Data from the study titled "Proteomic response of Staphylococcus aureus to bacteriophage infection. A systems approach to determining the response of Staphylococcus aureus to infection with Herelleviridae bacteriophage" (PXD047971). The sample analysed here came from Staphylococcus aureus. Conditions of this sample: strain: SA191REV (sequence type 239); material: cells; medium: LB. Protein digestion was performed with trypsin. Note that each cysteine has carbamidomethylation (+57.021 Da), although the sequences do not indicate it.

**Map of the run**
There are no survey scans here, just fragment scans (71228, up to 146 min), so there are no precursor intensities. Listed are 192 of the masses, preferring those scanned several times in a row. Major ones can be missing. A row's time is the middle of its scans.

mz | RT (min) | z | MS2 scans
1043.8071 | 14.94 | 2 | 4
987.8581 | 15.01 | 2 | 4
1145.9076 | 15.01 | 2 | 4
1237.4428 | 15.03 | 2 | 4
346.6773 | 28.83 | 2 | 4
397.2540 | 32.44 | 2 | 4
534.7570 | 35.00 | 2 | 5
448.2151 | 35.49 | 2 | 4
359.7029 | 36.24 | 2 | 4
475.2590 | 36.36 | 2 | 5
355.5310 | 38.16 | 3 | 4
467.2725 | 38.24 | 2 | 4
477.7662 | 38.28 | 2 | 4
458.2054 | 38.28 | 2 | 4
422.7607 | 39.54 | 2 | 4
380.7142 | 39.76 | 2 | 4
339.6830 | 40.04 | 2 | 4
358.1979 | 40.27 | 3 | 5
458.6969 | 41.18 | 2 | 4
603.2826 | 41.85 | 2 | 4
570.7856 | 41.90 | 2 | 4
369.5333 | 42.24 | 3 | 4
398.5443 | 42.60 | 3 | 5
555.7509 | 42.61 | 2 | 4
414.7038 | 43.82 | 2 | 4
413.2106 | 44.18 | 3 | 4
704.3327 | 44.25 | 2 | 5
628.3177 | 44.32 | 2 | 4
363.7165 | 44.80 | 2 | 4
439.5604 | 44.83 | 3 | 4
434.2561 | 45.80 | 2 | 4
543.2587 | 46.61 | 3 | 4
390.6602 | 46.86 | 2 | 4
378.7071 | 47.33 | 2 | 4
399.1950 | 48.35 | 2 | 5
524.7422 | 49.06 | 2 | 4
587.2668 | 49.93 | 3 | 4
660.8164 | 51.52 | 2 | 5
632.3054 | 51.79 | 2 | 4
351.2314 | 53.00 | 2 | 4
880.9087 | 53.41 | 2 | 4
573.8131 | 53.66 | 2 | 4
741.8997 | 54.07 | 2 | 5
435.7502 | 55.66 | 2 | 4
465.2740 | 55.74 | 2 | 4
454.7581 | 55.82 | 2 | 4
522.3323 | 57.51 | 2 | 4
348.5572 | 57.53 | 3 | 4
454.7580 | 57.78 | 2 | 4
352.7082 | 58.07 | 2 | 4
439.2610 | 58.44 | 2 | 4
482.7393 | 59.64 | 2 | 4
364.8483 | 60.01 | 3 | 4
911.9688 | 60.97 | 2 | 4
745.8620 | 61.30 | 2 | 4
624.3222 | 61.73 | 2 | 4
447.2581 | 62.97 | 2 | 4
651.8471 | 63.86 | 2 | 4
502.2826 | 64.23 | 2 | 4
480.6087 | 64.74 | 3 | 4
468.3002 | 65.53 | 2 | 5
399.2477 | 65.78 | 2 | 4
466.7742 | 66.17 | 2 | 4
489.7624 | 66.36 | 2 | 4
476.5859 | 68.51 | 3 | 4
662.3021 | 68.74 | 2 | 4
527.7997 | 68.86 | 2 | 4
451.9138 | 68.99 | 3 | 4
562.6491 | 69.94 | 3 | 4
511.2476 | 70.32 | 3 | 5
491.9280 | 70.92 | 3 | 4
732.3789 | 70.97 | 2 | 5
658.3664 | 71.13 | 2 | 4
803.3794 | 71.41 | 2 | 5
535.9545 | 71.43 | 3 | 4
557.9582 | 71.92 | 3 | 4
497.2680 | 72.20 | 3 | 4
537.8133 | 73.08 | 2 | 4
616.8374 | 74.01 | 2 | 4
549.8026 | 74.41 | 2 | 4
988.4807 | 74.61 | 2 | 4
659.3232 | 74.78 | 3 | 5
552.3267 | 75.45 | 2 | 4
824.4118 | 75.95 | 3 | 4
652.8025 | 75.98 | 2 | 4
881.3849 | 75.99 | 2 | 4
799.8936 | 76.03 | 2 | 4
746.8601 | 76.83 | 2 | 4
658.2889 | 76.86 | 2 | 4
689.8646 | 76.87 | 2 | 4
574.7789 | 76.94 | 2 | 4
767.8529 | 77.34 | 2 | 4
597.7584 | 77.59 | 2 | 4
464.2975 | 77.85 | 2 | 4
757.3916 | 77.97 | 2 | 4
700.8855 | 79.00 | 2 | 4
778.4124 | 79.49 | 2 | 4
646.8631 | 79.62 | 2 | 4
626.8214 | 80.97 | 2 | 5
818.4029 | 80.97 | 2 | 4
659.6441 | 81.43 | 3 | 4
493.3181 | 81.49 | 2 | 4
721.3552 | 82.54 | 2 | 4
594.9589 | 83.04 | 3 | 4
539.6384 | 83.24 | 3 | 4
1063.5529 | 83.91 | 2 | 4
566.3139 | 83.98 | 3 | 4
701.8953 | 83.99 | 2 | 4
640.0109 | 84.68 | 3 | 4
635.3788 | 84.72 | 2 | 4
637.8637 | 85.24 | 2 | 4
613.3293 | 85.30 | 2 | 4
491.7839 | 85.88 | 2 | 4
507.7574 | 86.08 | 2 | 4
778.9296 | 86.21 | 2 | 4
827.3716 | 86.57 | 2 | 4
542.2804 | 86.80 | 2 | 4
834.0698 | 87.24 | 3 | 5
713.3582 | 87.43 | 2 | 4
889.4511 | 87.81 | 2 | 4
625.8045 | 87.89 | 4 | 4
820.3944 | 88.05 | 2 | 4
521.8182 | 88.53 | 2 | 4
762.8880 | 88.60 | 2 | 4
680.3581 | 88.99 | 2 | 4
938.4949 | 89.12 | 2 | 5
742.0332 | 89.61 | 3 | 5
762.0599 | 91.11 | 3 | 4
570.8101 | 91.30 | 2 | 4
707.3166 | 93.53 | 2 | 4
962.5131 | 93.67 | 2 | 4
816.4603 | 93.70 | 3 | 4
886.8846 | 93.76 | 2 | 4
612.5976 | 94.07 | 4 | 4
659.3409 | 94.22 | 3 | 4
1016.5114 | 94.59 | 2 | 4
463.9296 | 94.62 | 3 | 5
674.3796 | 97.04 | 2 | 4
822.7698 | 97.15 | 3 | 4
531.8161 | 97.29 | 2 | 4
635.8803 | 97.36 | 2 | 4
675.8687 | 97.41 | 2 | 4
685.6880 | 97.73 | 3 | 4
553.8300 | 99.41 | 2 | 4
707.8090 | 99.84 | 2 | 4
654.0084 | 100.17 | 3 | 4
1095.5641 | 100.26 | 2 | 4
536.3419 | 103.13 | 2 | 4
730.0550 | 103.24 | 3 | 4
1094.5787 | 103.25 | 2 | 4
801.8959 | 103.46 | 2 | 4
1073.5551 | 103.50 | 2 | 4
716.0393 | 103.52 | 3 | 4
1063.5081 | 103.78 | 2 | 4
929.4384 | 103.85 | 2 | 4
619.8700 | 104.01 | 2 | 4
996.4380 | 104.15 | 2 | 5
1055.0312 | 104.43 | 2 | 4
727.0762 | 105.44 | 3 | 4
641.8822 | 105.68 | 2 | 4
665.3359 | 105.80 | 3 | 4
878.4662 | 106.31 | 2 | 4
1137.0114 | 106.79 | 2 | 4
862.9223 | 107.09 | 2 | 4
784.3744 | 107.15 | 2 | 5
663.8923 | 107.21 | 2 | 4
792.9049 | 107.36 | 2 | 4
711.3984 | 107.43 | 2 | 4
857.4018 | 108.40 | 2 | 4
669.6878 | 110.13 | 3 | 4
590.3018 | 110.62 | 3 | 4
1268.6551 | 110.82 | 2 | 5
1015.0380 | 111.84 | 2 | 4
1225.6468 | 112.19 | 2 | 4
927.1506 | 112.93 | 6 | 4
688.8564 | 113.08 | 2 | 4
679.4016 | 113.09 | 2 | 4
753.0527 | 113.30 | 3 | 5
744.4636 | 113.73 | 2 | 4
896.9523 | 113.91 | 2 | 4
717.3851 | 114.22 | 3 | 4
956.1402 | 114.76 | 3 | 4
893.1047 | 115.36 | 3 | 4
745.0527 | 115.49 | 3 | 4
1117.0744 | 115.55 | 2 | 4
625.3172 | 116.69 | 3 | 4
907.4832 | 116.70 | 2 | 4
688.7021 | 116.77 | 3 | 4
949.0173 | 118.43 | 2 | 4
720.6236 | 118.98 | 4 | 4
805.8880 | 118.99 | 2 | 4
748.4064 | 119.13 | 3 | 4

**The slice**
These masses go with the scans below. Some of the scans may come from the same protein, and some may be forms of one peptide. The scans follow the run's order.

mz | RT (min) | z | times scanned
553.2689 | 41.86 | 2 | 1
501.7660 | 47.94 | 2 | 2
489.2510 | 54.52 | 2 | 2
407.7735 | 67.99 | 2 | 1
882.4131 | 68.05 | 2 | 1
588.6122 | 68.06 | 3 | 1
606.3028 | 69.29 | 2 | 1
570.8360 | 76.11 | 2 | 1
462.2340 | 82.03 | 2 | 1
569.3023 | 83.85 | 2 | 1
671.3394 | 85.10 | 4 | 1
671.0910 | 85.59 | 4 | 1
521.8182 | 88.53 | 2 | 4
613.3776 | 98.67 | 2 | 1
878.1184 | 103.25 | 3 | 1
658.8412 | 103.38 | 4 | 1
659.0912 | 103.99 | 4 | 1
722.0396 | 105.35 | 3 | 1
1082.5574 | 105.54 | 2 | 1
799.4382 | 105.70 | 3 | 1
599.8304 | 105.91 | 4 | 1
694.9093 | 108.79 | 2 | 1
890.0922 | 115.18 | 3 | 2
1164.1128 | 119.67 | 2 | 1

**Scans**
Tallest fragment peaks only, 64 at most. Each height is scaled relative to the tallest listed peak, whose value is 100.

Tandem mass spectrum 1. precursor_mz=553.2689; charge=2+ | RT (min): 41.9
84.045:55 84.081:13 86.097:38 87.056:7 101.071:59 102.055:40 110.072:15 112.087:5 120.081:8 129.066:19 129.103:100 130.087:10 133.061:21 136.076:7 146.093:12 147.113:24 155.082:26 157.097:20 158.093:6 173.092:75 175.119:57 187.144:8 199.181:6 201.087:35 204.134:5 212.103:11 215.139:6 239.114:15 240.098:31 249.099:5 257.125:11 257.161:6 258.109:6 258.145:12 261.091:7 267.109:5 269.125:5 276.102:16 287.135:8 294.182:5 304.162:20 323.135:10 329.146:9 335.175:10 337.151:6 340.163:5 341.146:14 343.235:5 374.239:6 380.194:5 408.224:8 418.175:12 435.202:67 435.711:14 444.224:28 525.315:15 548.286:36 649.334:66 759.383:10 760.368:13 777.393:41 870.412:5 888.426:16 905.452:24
Match: AEQQTIMER
Match probability: 99%
Fragment ions:
175.119  y1
304.162  y2
435.202  y3
548.286  y4
649.334  y5
777.393  y6
905.452  y7
201.087  b2
329.146  b3
158.093  y1-NH3
287.135  y2-NH3
418.175  y3-NH3
759.383  y6-H2O
760.368  y6-NH3
380.194  y6-H2O++
888.426  y7-NH3
444.224  y7-H2O++
173.092  a2
187.144  int. TI-CO
215.139  int. TI
240.098  int. EQ-H2O
257.125  int. QQ
258.109  int. EQ
261.091  int. ME
84.045  imm. E-H2O
86.097  imm. L/I
101.071  imm. Q
102.055  imm. E
112.087  imm. R-NH3

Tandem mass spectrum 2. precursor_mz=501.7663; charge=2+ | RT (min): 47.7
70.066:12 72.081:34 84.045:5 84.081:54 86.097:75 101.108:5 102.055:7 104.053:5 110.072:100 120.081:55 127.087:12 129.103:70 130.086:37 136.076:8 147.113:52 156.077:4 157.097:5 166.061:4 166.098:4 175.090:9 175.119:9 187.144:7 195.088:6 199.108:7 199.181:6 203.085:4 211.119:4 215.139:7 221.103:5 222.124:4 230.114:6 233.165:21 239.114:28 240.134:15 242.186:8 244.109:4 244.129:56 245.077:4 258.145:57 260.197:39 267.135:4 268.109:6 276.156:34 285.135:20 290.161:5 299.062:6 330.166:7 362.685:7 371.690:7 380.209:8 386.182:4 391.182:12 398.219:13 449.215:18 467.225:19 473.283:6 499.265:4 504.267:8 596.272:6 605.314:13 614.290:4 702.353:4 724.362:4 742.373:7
Match: LFHTLDEK
Match probability: 99%
Fragment ions:
147.113  y1
276.156  y2
391.182  y3
504.267  y4
605.314  y5
742.373  y6
371.690  y6++
398.219  b3
499.265  b4
129.103  y1-H2O
130.086  y1-NH3
258.145  y2-H2O
724.362  y6-H2O
362.685  y6-H2O++
380.209  b3-H2O
233.165  a2
187.144  int. TL-CO
211.119  int. HT-CO
215.139  int. TL
221.103  int. HT-H2O
239.114  int. HT
245.077  int. DE
285.135  int. FH
330.166  int. TLD
386.182  int. FHT
467.225  int. HTLD
84.045  imm. E-H2O
84.081  imm. K-NH3
86.097  imm. L/I
101.108  imm. K
102.055  imm. E
110.072  imm. H
120.081  imm. F

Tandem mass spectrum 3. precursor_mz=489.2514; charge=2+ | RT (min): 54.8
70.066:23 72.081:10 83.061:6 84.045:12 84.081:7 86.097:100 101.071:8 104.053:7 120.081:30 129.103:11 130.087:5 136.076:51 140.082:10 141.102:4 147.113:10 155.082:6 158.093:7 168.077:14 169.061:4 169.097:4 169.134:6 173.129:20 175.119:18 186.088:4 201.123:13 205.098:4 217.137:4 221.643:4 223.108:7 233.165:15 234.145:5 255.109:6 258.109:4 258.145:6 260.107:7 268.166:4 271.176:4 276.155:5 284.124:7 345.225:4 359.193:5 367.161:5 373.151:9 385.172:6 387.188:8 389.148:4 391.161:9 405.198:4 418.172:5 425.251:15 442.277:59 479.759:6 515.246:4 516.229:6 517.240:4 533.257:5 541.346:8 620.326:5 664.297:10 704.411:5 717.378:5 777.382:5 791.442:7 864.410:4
Match: LSLMQEEK
Match probability: 99%
Fragment ions:
147.113  y1
276.155  y2
405.198  y3
533.257  y4
664.297  y5
777.382  y6
864.410  y7
201.123  b2
129.103  y1-H2O
130.087  y1-NH3
258.145  y2-H2O
387.188  y3-H2O
515.246  y4-H2O
516.229  y4-NH3
173.129  a2
389.148  int. MQE
84.045  imm. E-H2O
84.081  imm. K-NH3
86.097  imm. L/I
101.071  imm. Q
104.053  imm. M

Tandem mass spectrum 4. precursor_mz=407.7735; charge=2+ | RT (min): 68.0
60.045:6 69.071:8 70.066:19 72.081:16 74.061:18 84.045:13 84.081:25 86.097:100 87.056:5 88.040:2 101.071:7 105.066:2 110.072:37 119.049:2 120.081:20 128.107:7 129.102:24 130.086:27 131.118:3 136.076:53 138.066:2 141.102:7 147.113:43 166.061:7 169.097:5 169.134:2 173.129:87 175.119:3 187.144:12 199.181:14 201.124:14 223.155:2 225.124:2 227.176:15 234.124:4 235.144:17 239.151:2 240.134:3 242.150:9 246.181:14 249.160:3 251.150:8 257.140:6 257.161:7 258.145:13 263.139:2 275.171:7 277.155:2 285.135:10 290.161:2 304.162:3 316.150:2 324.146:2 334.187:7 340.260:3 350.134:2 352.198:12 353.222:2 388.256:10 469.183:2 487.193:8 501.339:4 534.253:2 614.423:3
Match: SILILQK
Match probability: 95%
Fragment ions:
147.113  y1
275.171  y2
388.256  y3
501.339  y4
614.423  y5
201.124  b2
129.102  y1-H2O
130.086  y1-NH3
257.161  y2-H2O
258.145  y2-NH3
60.045  a1
173.129  a2
199.181  int. IL-CO
227.176  int. IL
242.150  int. LQ
340.260  int. ILI
84.045  imm. Q-NH3
84.081  imm. K-NH3
86.097  imm. L/I
101.071  imm. Q

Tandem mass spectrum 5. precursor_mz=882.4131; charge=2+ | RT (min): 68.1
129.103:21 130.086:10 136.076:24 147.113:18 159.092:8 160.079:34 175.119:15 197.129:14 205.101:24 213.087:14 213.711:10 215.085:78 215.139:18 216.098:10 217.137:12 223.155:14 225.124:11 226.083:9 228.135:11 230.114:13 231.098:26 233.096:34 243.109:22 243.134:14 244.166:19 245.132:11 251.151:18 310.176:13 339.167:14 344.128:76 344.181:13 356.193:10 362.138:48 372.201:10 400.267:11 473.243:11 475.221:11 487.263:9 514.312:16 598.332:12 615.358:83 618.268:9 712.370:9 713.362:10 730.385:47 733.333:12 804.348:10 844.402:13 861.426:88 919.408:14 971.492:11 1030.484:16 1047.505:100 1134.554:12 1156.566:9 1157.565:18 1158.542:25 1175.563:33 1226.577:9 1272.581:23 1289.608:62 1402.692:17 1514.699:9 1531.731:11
Match: MTELNQWMDTNRPK
Match probability: 99%
Fragment ions:
147.113  y1
244.166  y2
400.267  y3
514.312  y4
615.358  y5
730.385  y6
861.426  y7
1047.505  y8
1175.563  y9
1289.608  y10
1402.692  y11
1531.731  y12
233.096  b2
362.138  b3
475.221  b4
129.103  y1-H2O
130.086  y1-NH3
598.332  y5-NH3
712.370  y6-H2O
713.362  y6-NH3
844.402  y7-NH3
1030.484  y8-NH3
1158.542  y9-NH3
1272.581  y10-NH3
1514.699  y12-NH3
215.085  b2-H2O
344.128  b3-H2O
205.101  a2
213.087  int. TE-H2O
215.139  int. EL-CO
216.098  int. TN
225.124  int. EL-H2O
228.135  int. LN
231.098  int. TE
243.109  int. NQ
243.134  int. EL
344.181  int. TEL
356.193  int. LNQ
372.201  int. TNR
159.092  imm. W

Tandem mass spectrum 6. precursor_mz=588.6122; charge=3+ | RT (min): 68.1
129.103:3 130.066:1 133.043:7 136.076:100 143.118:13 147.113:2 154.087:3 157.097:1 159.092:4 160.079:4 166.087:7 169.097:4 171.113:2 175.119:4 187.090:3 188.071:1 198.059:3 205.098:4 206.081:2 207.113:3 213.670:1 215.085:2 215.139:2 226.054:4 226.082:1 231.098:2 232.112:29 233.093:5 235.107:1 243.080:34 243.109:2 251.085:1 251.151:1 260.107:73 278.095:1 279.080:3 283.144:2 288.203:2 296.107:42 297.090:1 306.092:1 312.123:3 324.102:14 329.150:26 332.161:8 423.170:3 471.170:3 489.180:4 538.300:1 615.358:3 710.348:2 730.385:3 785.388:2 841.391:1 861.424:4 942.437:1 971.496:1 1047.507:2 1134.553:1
Same neutral mass as scan 5, in a different charge state and at about the same time. The peaks in common include scan 5's b2, y1, y5, y6, y7 and y8.
Match: MTELNQWMDTNRPK
Match probability: 90%
Fragment ions:
147.113  y1
615.358  y5
730.385  y6
861.424  y7
1047.507  y8
233.093  b2
129.103  y1-H2O
215.085  b2-H2O
205.098  a2
159.092  imm. W

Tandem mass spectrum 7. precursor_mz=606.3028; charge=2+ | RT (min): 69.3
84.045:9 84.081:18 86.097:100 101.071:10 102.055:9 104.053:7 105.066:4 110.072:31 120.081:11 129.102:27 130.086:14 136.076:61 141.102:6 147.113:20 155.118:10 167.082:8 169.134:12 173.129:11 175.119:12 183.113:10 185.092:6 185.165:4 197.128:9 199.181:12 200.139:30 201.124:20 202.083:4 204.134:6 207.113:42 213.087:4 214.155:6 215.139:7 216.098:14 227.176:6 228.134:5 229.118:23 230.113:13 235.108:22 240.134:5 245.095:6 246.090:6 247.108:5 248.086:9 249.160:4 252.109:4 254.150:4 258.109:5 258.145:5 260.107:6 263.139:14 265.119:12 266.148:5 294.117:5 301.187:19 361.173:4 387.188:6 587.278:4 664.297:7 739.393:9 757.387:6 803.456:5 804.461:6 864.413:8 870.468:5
Compared with scan 3, the neutral mass is about 234.10 Da heavier. Shared peaks include scan 3's y1, y5 and y7.
Match: AYLSLMQEEK
Match probability: 70%
Alternative assignments: anything else - 30%
Fragment ions:
147.113  y1
664.297  y5
864.413  y7
235.108  b2
129.102  y1-H2O
130.086  y1-NH3
258.145  y2-H2O
387.188  y3-H2O
207.113  a2
84.045  imm. E-H2O
84.081  imm. K-NH3
86.097  imm. L/I
101.071  imm. Q
102.055  imm. E
104.053  imm. M
136.076  imm. Y

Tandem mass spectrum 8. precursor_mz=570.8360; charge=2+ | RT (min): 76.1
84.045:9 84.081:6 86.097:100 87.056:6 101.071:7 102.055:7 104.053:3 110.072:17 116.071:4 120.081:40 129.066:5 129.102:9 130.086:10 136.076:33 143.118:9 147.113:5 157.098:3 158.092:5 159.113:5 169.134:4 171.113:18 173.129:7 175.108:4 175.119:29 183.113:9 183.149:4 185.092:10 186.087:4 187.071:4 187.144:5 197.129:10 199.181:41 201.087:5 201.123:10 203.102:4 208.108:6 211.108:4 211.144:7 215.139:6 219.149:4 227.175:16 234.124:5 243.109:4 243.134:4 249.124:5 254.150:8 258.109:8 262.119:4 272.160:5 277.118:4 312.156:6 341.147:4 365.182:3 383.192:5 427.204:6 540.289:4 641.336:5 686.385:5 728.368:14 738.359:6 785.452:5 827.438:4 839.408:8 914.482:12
Match: LIEVDPVLSR
Match probability: 65%
Alternative assignments: anything else - 35%
Fragment ions:
175.119  y1
686.385  y6
785.452  y7
227.175  b2
158.092  y1-NH3
199.181  a2
312.156  int. VDP
84.045  imm. E-H2O
86.097  imm. L/I
102.055  imm. E

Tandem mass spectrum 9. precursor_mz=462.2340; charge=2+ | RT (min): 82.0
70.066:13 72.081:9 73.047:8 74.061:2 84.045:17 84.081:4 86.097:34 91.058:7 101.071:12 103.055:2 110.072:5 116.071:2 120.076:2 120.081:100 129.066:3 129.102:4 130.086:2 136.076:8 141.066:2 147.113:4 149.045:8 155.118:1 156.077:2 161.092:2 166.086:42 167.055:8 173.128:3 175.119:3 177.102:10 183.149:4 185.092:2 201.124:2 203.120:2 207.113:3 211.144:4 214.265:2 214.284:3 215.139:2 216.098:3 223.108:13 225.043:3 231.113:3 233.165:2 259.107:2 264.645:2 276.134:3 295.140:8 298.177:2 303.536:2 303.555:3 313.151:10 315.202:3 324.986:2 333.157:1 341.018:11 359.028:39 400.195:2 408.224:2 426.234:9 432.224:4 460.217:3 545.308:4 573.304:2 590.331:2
Match: IPSQFQGF
Match probability: 98%
Fragment ions:
166.086  y1
223.108  y2
211.144  b2
298.177  b3
426.234  b4
573.304  b5
333.157  y3-H2O
408.224  b4-H2O
183.149  a2
545.308  a5
185.092  int. PS
216.098  int. SQ
276.134  int. QF
295.140  int. PSQ-H2O
313.151  int. PSQ
460.217  int. PSQF
70.066  imm. P
84.045  imm. Q-NH3
86.097  imm. L/I
101.071  imm. Q
120.081  imm. F

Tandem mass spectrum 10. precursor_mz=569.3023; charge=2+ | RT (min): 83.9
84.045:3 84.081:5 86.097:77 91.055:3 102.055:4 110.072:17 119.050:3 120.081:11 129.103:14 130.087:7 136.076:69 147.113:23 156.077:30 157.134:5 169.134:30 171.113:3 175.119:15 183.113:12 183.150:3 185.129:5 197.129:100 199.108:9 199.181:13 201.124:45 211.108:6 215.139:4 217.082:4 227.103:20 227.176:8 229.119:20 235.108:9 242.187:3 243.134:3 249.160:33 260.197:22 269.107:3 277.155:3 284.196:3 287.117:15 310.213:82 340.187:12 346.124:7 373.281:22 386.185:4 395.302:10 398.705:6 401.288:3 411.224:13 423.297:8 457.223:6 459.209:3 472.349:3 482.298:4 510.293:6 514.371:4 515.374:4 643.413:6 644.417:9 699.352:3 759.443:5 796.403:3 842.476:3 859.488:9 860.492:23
Match: EVLPEIAVMH
Match probability: 90%
Fragment ions:
156.077  y1
287.117  y2
386.185  y3
457.223  y4
699.352  y6
796.403  y7
398.705  y7++
229.119  b2
269.107  y2-H2O
211.108  b2-H2O
102.055  a1
201.124  a2
284.196  int. IAV
310.213  int. VLP
340.187  int. LPE
411.224  int. PEIA
510.293  int. PEIAV
84.045  imm. E-H2O
86.097  imm. L/I
110.072  imm. H

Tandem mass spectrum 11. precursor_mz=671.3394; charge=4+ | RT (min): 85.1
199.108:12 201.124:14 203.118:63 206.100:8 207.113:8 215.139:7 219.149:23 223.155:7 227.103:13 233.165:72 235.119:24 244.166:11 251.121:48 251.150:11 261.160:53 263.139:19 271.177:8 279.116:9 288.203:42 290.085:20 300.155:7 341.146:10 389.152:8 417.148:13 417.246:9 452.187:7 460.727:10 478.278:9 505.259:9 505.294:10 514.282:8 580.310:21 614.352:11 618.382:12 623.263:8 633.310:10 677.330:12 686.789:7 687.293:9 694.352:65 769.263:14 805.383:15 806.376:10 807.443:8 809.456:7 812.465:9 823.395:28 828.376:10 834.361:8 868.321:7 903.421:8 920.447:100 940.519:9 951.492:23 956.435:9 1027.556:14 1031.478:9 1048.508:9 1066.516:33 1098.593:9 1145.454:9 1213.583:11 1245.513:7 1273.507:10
Match: FMNNQEELHIVDIASGAGHLSATVK isolated at M+1
Match probability: 85%
Alternative assignments: anything else - 15%
Fragment ions:
505.294  y5
618.382  y6
812.465  y8
940.519  y10
1027.556  y11
514.282  y11++
1098.593  y12
279.116  b2
201.124  y4-NH3++
251.121  a2

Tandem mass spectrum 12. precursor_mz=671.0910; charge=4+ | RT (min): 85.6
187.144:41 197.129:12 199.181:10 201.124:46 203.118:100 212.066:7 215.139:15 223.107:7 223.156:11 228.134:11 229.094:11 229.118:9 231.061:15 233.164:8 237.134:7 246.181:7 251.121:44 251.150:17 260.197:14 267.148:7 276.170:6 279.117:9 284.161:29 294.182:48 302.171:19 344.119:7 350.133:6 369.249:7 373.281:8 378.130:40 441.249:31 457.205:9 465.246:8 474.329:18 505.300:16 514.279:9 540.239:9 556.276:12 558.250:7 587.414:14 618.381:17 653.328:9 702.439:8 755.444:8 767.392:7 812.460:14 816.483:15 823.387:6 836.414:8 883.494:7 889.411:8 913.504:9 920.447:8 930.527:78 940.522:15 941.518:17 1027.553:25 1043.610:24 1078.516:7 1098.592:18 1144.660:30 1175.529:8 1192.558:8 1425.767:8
Match: FMNNQEELHIVDIASGAGHLSATVK
Match probability: 90%
Fragment ions:
246.181  y2
505.300  y5
618.381  y6
755.444  y7
812.460  y8
883.494  y9
940.522  y10
1027.553  y11
514.279  y11++
1098.592  y12
1425.767  y15
279.117  b2
201.124  y4-NH3++
251.121  a2
465.246  int. HIVD
941.518  y10 isotope

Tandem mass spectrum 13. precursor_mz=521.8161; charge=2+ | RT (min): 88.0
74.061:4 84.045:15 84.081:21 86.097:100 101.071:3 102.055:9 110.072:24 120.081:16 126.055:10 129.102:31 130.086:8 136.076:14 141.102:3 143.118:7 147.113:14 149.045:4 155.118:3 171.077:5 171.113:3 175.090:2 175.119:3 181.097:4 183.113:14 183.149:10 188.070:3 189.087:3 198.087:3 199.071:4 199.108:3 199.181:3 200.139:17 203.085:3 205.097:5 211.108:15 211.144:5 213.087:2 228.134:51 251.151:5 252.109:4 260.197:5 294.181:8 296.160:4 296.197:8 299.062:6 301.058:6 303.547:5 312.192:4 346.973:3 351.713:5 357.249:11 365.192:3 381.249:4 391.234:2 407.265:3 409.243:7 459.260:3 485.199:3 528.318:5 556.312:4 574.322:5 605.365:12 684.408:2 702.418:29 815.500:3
Match: LNLPPTLFK
Match probability: 99%
Fragment ions:
147.113  y1
294.181  y2
407.265  y3
605.365  y5
702.418  y6
351.713  y6++
815.500  y7
228.134  b2
129.102  y1-H2O
130.086  y1-NH3
684.408  y6-H2O
211.108  b2-NH3
200.139  a2
171.113  int. PT-CO
181.097  int. PT-H2O
183.149  int. LP-CO
199.108  int. PT
211.144  int. LP
296.160  int. PPT
312.192  int. PTL
409.243  int. LPPT
459.260  int. PTLF
556.312  int. PPTLF
74.061  imm. T
84.081  imm. K-NH3
86.097  imm. L/I
120.081  imm. F

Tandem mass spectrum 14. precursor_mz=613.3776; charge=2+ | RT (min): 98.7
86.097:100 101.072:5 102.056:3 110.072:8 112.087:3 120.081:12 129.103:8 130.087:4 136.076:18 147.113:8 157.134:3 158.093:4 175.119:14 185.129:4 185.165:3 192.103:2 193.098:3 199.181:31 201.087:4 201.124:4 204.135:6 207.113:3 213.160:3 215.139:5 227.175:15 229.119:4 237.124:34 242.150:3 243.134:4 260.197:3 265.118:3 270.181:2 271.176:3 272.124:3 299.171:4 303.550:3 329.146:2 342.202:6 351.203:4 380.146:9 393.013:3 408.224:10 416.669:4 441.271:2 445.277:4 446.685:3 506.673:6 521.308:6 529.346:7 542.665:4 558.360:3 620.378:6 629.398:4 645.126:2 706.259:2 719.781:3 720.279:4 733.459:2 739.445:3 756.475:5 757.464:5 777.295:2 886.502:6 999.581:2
Match: LLIEQAINALK
Match probability: 98%
Fragment ions:
147.113  y1
260.197  y2
445.277  y4
558.360  y5
629.398  y6
757.464  y7
886.502  y8
999.581  y9
227.175  b2
129.103  y1-H2O
130.087  y1-NH3
199.181  a2
157.134  int. AI-CO
185.129  int. AI
215.139  int. IE-CO
243.134  int. IE
299.171  int. AIN
329.146  int. EQA
86.097  imm. L/I
101.072  imm. Q
102.056  imm. E

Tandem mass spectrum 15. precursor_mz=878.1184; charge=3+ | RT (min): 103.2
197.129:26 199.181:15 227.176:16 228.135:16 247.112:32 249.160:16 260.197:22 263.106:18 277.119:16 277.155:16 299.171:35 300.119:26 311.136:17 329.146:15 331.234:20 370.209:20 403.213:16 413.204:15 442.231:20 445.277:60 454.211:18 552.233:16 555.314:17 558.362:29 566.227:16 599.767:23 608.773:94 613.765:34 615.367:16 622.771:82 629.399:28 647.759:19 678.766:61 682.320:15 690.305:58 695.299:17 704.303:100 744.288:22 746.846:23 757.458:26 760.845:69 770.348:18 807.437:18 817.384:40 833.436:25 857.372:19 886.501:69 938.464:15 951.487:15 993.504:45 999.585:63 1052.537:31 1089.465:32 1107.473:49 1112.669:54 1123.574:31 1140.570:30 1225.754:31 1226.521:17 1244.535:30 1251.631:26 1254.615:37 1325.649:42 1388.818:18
Relative to scan 14, this peptide measures about 1406.59 Da heavier. Recurring here: that scan's y2, y4, y5, y6, y7, y8 and y9.
Match: LGFEEGHSYSHYLLIEQAINALK
Match probability: 99%
Fragment ions:
260.197  y2
331.234  y3
445.277  y4
558.362  y5
629.399  y6
757.458  y7
886.501  y8
999.585  y9
1112.669  y10
1225.754  y11
1388.818  y12
770.348  b7
857.372  b8
1107.473  b10
1244.535  b11
622.771  b11++
704.303  b12++
760.845  b13++
817.384  b14++
1251.631  y22-NH3++
1089.465  b10-H2O
1226.521  b11-H2O
613.765  b11-H2O++
695.299  b12-H2O++
199.181  int. LL-CO
227.176  int. LL
228.135  int. IN
249.160  int. YL-CO
277.119  int. FE
277.155  int. YL
299.171  int. AIN
311.136  int. EQA-H2O
329.146  int. EQA
370.209  int. AINA
442.231  int. IEQA
Probable second peptide in the scan: ETSIANFDASVEVAFR (2+, m/z 878.43): y7 807.437, y9 993.504, y10 1140.570, y11 1254.615, y12 1325.649

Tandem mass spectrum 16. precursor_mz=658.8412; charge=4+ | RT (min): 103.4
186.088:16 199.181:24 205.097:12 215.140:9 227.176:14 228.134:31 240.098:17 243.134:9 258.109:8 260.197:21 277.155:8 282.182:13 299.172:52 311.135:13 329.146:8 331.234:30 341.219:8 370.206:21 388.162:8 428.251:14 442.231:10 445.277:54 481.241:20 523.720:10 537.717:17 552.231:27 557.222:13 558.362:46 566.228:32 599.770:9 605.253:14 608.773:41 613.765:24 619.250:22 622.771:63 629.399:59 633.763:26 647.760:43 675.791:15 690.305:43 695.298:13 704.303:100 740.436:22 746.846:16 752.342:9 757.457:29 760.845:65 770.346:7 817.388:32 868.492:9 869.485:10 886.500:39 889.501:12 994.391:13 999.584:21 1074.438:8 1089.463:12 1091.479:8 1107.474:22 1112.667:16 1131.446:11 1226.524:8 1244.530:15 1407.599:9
Same neutral mass as scan 15, at another charge and at about the same time. Shared peaks include that scan's y3, y4, y5, y6, y7, y8, y9 and y10.
Match: LGFEEGHSYSHYLLIEQAINALK
Match probability: 99%
Fragment ions:
260.197  y2
331.234  y3
445.277  y4
558.362  y5
629.399  y6
757.457  y7
886.500  y8
999.584  y9
1112.667  y10
770.346  b7
1107.474  b10
1244.530  b11
622.771  b11++
1407.599  b12
704.303  b12++
760.845  b13++
817.388  b14++
428.251  y4-NH3
740.436  y7-NH3
868.492  y8-H2O
752.342  b7-H2O
1089.463  b10-H2O
1226.524  b11-H2O
613.765  b11-H2O++
695.298  b12-H2O++
186.088  int. NA
199.181  int. LL-CO
205.097  int. GF
215.140  int. IE-CO
227.176  int. LL
228.134  int. IN
240.098  int. EQ-H2O
243.134  int. IE
258.109  int. EQ
277.155  int. YL
299.172  int. AIN
311.135  int. EQA-H2O
329.146  int. EQA
370.206  int. AINA
388.162  int. HSY
442.231  int. IEQA

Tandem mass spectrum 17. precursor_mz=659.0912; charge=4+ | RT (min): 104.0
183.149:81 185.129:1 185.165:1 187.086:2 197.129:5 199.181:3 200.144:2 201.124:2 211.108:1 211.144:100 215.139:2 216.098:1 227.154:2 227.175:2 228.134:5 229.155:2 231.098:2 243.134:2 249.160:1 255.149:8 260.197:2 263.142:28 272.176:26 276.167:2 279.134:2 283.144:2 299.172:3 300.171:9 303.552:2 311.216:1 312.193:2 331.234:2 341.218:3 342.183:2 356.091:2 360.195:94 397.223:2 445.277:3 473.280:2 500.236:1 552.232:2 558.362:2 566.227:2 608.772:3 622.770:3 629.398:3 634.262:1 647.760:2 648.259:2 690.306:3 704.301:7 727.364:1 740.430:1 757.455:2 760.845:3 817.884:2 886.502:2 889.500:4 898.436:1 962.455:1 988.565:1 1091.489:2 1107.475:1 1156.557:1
Match: LGFEEGHSYSHYLLIEQAINALK isolated at M+1
Match probability: 90%
Fragment ions:
260.197  y2
331.234  y3
445.277  y4
558.362  y5
629.398  y6
757.455  y7
886.502  y8
1107.475  b10
622.770  b11++
704.301  b12++
760.845  b13++
740.430  y7-NH3
300.171  b3-H2O

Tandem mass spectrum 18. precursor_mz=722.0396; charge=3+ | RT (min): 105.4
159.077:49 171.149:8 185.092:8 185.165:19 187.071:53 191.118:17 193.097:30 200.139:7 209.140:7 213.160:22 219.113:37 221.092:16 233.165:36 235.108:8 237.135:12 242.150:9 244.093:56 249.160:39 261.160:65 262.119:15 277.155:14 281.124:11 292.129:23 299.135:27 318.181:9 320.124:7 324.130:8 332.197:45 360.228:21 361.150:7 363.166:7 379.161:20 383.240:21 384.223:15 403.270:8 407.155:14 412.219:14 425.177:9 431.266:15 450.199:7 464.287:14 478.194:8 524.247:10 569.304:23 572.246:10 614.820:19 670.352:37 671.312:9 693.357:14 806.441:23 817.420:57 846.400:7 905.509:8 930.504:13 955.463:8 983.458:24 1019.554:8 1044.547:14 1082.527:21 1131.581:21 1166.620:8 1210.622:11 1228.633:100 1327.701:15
Match: DAGYAFLVVPSNIFTGEHVK
Match probability: 99%
Fragment ions:
383.240  y3
569.304  y5
670.352  y6
817.420  y7
930.504  y8
1044.547  y9
1131.581  y10
1228.633  y11
614.820  y11++
1327.701  y12
187.071  b2
244.093  b3
407.155  b4
478.194  b5
1210.622  y11-H2O
159.077  a2
379.161  a4
450.199  a5
281.124  int. PSN-H2O
292.129  int. AGY
299.135  int. PSN
324.130  int. GEH
332.197  int. AFL
360.228  int. FLV
363.166  int. AGYA
412.219  int. PSNI
425.177  int. TGEH
431.266  int. AFLV

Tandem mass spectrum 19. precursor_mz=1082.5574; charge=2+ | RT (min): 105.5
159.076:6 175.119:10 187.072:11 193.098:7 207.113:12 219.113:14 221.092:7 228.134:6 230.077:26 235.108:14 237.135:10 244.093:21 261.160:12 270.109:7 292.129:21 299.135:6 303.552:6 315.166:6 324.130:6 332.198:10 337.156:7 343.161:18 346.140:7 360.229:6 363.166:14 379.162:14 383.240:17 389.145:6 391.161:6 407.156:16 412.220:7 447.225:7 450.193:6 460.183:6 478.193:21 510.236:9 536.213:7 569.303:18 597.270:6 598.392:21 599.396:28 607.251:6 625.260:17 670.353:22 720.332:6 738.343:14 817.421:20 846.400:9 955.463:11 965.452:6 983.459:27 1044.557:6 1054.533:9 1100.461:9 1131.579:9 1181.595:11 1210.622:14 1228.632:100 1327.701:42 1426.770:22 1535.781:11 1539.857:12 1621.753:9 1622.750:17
The same neutral mass as scan 18, in a different charge state and at about the same time. Recurring here: that scan's y3, y5, y6, y7, y9, y10, y11 and y12.
Match: DAGYAFLVVPSNIFTGEHVK
Match probability: 99%
Fragment ions:
383.240  y3
569.303  y5
670.353  y6
817.421  y7
1044.557  y9
1131.579  y10
1228.632  y11
1327.701  y12
1426.770  y13
1539.857  y14
187.072  b2
244.093  b3
407.156  b4
478.193  b5
625.260  b6
738.343  b7
1210.622  y11-H2O
389.145  b4-H2O
460.183  b5-H2O
607.251  b6-H2O
720.332  b7-H2O
159.076  a2
379.162  a4
597.270  a6
193.098  int. GY-CO
207.113  int. YA-CO
219.113  int. AF
221.092  int. GY
228.134  int. NI
235.108  int. YA
237.135  int. HV
261.160  int. FL
292.129  int. AGY
299.135  int. PSN
315.166  int. SNI
324.130  int. GEH
332.198  int. AFL
360.229  int. FLV
363.166  int. AGYA
412.220  int. PSNI

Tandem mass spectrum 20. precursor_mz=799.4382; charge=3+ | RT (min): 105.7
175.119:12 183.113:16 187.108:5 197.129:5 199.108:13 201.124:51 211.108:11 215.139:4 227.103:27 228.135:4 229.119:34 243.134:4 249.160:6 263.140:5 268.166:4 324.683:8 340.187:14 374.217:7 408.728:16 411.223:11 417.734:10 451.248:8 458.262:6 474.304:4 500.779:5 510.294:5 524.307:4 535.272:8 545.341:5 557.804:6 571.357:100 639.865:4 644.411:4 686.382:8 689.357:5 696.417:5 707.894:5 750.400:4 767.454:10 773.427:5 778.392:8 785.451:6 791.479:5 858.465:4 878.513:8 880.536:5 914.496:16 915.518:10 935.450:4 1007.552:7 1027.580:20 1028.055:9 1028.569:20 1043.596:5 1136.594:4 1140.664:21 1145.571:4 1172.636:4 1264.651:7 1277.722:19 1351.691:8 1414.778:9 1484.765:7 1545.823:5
Relative to scan 10, the neutral mass is about 1258.70 Da heavier. The peaks in common include that scan's b2. Moved by the same mass, divided by the ion's charge: that scan's y1 to 1414.778 (y12 here), y2 to 1545.823 (y13 here), y7++ to 1028.055 (y18++ here).
Match: EVLPEIAVMHHLIEVDPVLSR
Match probability: 99%
Fragment ions:
175.119  y1
474.304  y4
571.357  y5
686.382  y6
785.451  y7
914.496  y8
1027.580  y9
1140.664  y10
1277.722  y11
1414.778  y12
707.894  y12++
1545.823  y13
858.465  y15++
1028.055  y18++
229.119  b2
211.108  b2-H2O
201.124  a2
197.129  int. PV
199.108  int. PE-CO
215.139  int. EI-CO
227.103  int. PE
243.134  int. EI
340.187  int. LPE
411.223  int. PEIA
510.294  int. PEIAV

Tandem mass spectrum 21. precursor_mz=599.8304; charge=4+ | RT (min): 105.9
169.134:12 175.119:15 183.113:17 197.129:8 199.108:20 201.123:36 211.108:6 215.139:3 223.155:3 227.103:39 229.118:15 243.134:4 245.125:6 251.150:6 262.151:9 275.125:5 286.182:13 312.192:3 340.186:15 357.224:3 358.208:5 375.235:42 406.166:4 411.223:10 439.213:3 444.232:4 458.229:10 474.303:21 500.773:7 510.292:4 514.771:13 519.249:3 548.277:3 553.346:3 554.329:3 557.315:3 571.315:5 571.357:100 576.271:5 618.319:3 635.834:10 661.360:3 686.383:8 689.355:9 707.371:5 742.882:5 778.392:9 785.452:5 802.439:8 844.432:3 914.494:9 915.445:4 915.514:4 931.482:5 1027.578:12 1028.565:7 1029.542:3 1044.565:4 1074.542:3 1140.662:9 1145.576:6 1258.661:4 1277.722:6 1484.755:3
Same neutral mass as scan 20, at another charge and at about the same time. Shared peaks include scan 20's y4, y5, y6, y7, y8, y9, y10 and y11.
Match: EVLPEIAVMHHLIEVDPVLSR
Match probability: 99%
Fragment ions:
175.119  y1
262.151  y2
375.235  y3
474.303  y4
571.357  y5
286.182  y5++
686.383  y6
785.452  y7
914.494  y8
1027.578  y9
1140.662  y10
1277.722  y11
229.118  b2
245.125  y2-NH3
357.224  y3-H2O
358.208  y3-NH3
553.346  y5-H2O
554.329  y5-NH3
211.108  b2-H2O
201.123  a2
169.134  int. PV-CO
197.129  int. PV
199.108  int. PE-CO
215.139  int. EI-CO
223.155  int. HL-CO
227.103  int. PE
243.134  int. EI
251.150  int. HL
275.125  int. HH
340.186  int. LPE
406.166  int. MHH
411.223  int. PEIA
439.213  int. AVMH
510.292  int. PEIAV
519.249  int. MHHL

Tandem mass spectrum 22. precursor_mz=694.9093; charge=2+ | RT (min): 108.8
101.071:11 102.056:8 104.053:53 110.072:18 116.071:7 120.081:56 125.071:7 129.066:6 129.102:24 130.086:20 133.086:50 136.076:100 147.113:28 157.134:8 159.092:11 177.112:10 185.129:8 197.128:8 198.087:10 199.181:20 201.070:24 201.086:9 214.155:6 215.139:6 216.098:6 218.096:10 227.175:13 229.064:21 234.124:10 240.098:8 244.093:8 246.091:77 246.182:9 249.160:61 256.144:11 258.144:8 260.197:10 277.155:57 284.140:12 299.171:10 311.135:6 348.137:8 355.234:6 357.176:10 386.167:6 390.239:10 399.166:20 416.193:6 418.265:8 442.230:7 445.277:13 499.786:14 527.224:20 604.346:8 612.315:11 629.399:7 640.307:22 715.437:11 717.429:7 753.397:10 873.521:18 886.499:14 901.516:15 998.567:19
Against scan 14, the neutral mass is about 163.06 Da heavier. The peaks in common include scan 14's y1, y2, y4, y6 and y8. Shifted by that mass: that scan's b2 to 390.239 (b3 here).
Match: YLLIEQAINALK
Match probability: 99%
Fragment ions:
147.113  y1
260.197  y2
445.277  y4
629.399  y6
886.499  y8
277.155  b2
390.239  b3
129.102  y1-H2O
130.086  y1-NH3
249.160  a2
299.171  int. AIN
442.230  int. IEQA
101.071  imm. Q
102.056  imm. E
136.076  imm. Y

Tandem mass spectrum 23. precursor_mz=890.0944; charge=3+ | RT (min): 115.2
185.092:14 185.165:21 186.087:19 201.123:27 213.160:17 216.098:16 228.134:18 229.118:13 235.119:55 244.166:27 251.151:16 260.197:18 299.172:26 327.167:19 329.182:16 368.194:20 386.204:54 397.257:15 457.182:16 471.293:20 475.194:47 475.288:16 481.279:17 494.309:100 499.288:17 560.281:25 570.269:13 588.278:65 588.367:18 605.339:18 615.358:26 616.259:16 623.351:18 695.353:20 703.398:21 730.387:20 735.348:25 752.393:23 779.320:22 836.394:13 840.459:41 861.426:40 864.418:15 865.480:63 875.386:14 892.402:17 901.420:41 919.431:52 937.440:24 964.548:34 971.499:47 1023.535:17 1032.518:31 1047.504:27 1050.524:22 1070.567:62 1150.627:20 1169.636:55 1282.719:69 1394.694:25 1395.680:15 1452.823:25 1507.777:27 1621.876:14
Against scan 6, the neutral mass is about 904.45 Da heavier. Recurring here: scan 6's y5, y6, y7 and y8.
Match: IPSQFQGFMTELNQWMDTNRPK
Match probability: 90%
Fragment ions:
244.166  y2
615.358  y5
730.387  y6
861.426  y7
1047.504  y8

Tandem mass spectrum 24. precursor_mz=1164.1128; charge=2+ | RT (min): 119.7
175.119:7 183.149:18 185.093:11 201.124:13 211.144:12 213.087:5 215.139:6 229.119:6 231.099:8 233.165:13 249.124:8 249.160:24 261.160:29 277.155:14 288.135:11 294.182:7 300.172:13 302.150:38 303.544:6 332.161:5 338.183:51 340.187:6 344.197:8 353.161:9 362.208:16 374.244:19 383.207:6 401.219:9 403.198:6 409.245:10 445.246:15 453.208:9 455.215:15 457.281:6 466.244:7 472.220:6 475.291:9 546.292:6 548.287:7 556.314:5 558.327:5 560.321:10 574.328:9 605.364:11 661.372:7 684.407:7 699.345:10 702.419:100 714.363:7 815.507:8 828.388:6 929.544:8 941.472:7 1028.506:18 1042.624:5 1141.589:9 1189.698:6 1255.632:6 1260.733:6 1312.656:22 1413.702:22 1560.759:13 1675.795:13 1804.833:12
Against scan 13, the neutral mass is about 1284.59 Da heavier. The peaks in common include that scan's y2, y5, y6 and y7.
Match: YIATETEMQAFLNLPPTLFK
Match probability: 90%
Fragment ions:
294.182  y2
605.364  y5
702.419  y6
815.507  y7
929.544  y8
1042.624  y9
1189.698  y10
1260.733  y11
277.155  b2
684.407  y6-H2O
249.160  a2
344.197  int. TLF-H2O
362.208  int. TLF
409.245  int. LPPT
556.314  int. PPTLF

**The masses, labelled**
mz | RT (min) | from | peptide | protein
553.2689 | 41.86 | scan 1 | AEQQTIMER | Adenine methyltransferase (A0A0D6HFK0)
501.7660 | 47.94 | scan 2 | LFHTLDEK | Adenine methyltransferase (A0A0D6HFK0)
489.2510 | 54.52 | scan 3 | LSLMQEEK | Adenine methyltransferase (A0A0D6HFK0)
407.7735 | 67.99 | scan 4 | SILILQK | Adenine methyltransferase (A0A0D6HFK0)
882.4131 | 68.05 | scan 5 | MTELNQWMDTNRPK | Adenine methyltransferase (A0A0D6HFK0)
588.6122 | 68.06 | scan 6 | MTELNQWMDTNRPK | Adenine methyltransferase (A0A0D6HFK0)
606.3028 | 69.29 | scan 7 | AYLSLMQEEK (uncertain) | Adenine methyltransferase (A0A0D6HFK0), if the peptide is right
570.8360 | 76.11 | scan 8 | LIEVDPVLSR (uncertain) | Adenine methyltransferase (A0A0D6HFK0), if the peptide is right
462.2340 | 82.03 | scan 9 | IPSQFQGF | Adenine methyltransferase (A0A0D6HFK0)
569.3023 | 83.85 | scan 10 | EVLPEIAVMH | Adenine methyltransferase (A0A0D6HFK0)
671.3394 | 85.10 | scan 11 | FMNNQEELHIVDIASGAGHLSATVK isolated at M+1 | Adenine methyltransferase (A0A0D6HFK0)
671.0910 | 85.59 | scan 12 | FMNNQEELHIVDIASGAGHLSATVK | Adenine methyltransferase (A0A0D6HFK0)
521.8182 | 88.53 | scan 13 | LNLPPTLFK | Adenine methyltransferase (A0A0D6HFK0)
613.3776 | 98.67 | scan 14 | LLIEQAINALK | Adenine methyltransferase (A0A0D6HFK0)
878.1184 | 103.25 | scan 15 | LGFEEGHSYSHYLLIEQAINALK | Adenine methyltransferase (A0A0D6HFK0)
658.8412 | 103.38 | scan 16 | LGFEEGHSYSHYLLIEQAINALK | Adenine methyltransferase (A0A0D6HFK0)
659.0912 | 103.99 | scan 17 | LGFEEGHSYSHYLLIEQAINALK isolated at M+1 | Adenine methyltransferase (A0A0D6HFK0)
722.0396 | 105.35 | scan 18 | DAGYAFLVVPSNIFTGEHVK | Adenine methyltransferase (A0A0D6HFK0)
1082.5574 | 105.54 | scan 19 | DAGYAFLVVPSNIFTGEHVK | Adenine methyltransferase (A0A0D6HFK0)
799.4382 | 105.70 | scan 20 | EVLPEIAVMHHLIEVDPVLSR | Adenine methyltransferase (A0A0D6HFK0)
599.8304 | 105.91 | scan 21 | EVLPEIAVMHHLIEVDPVLSR | Adenine methyltransferase (A0A0D6HFK0)
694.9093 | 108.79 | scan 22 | YLLIEQAINALK | Adenine methyltransferase (A0A0D6HFK0)
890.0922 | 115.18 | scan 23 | IPSQFQGFMTELNQWMDTNRPK | Adenine methyltransferase (A0A0D6HFK0)
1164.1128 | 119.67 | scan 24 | YIATETEMQAFLNLPPTLFK | Adenine methyltransferase (A0A0D6HFK0)

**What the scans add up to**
- Scans 1, 2, 3, 4, 5, 6, 9, 10, 11, 12, 13, 14, 15, 16, 17, 18, 19, 20, 21, 22, 23 and 24: 16 peptides of Adenine methyltransferase (ACR79_01845, A0A0D6HFK0). These scans cover residues 2-18, 66-73, 96-141, 193-235, 240-259, 266-272 and 293-314 of its 315 residues. Scans 7 and 8 may belong here too.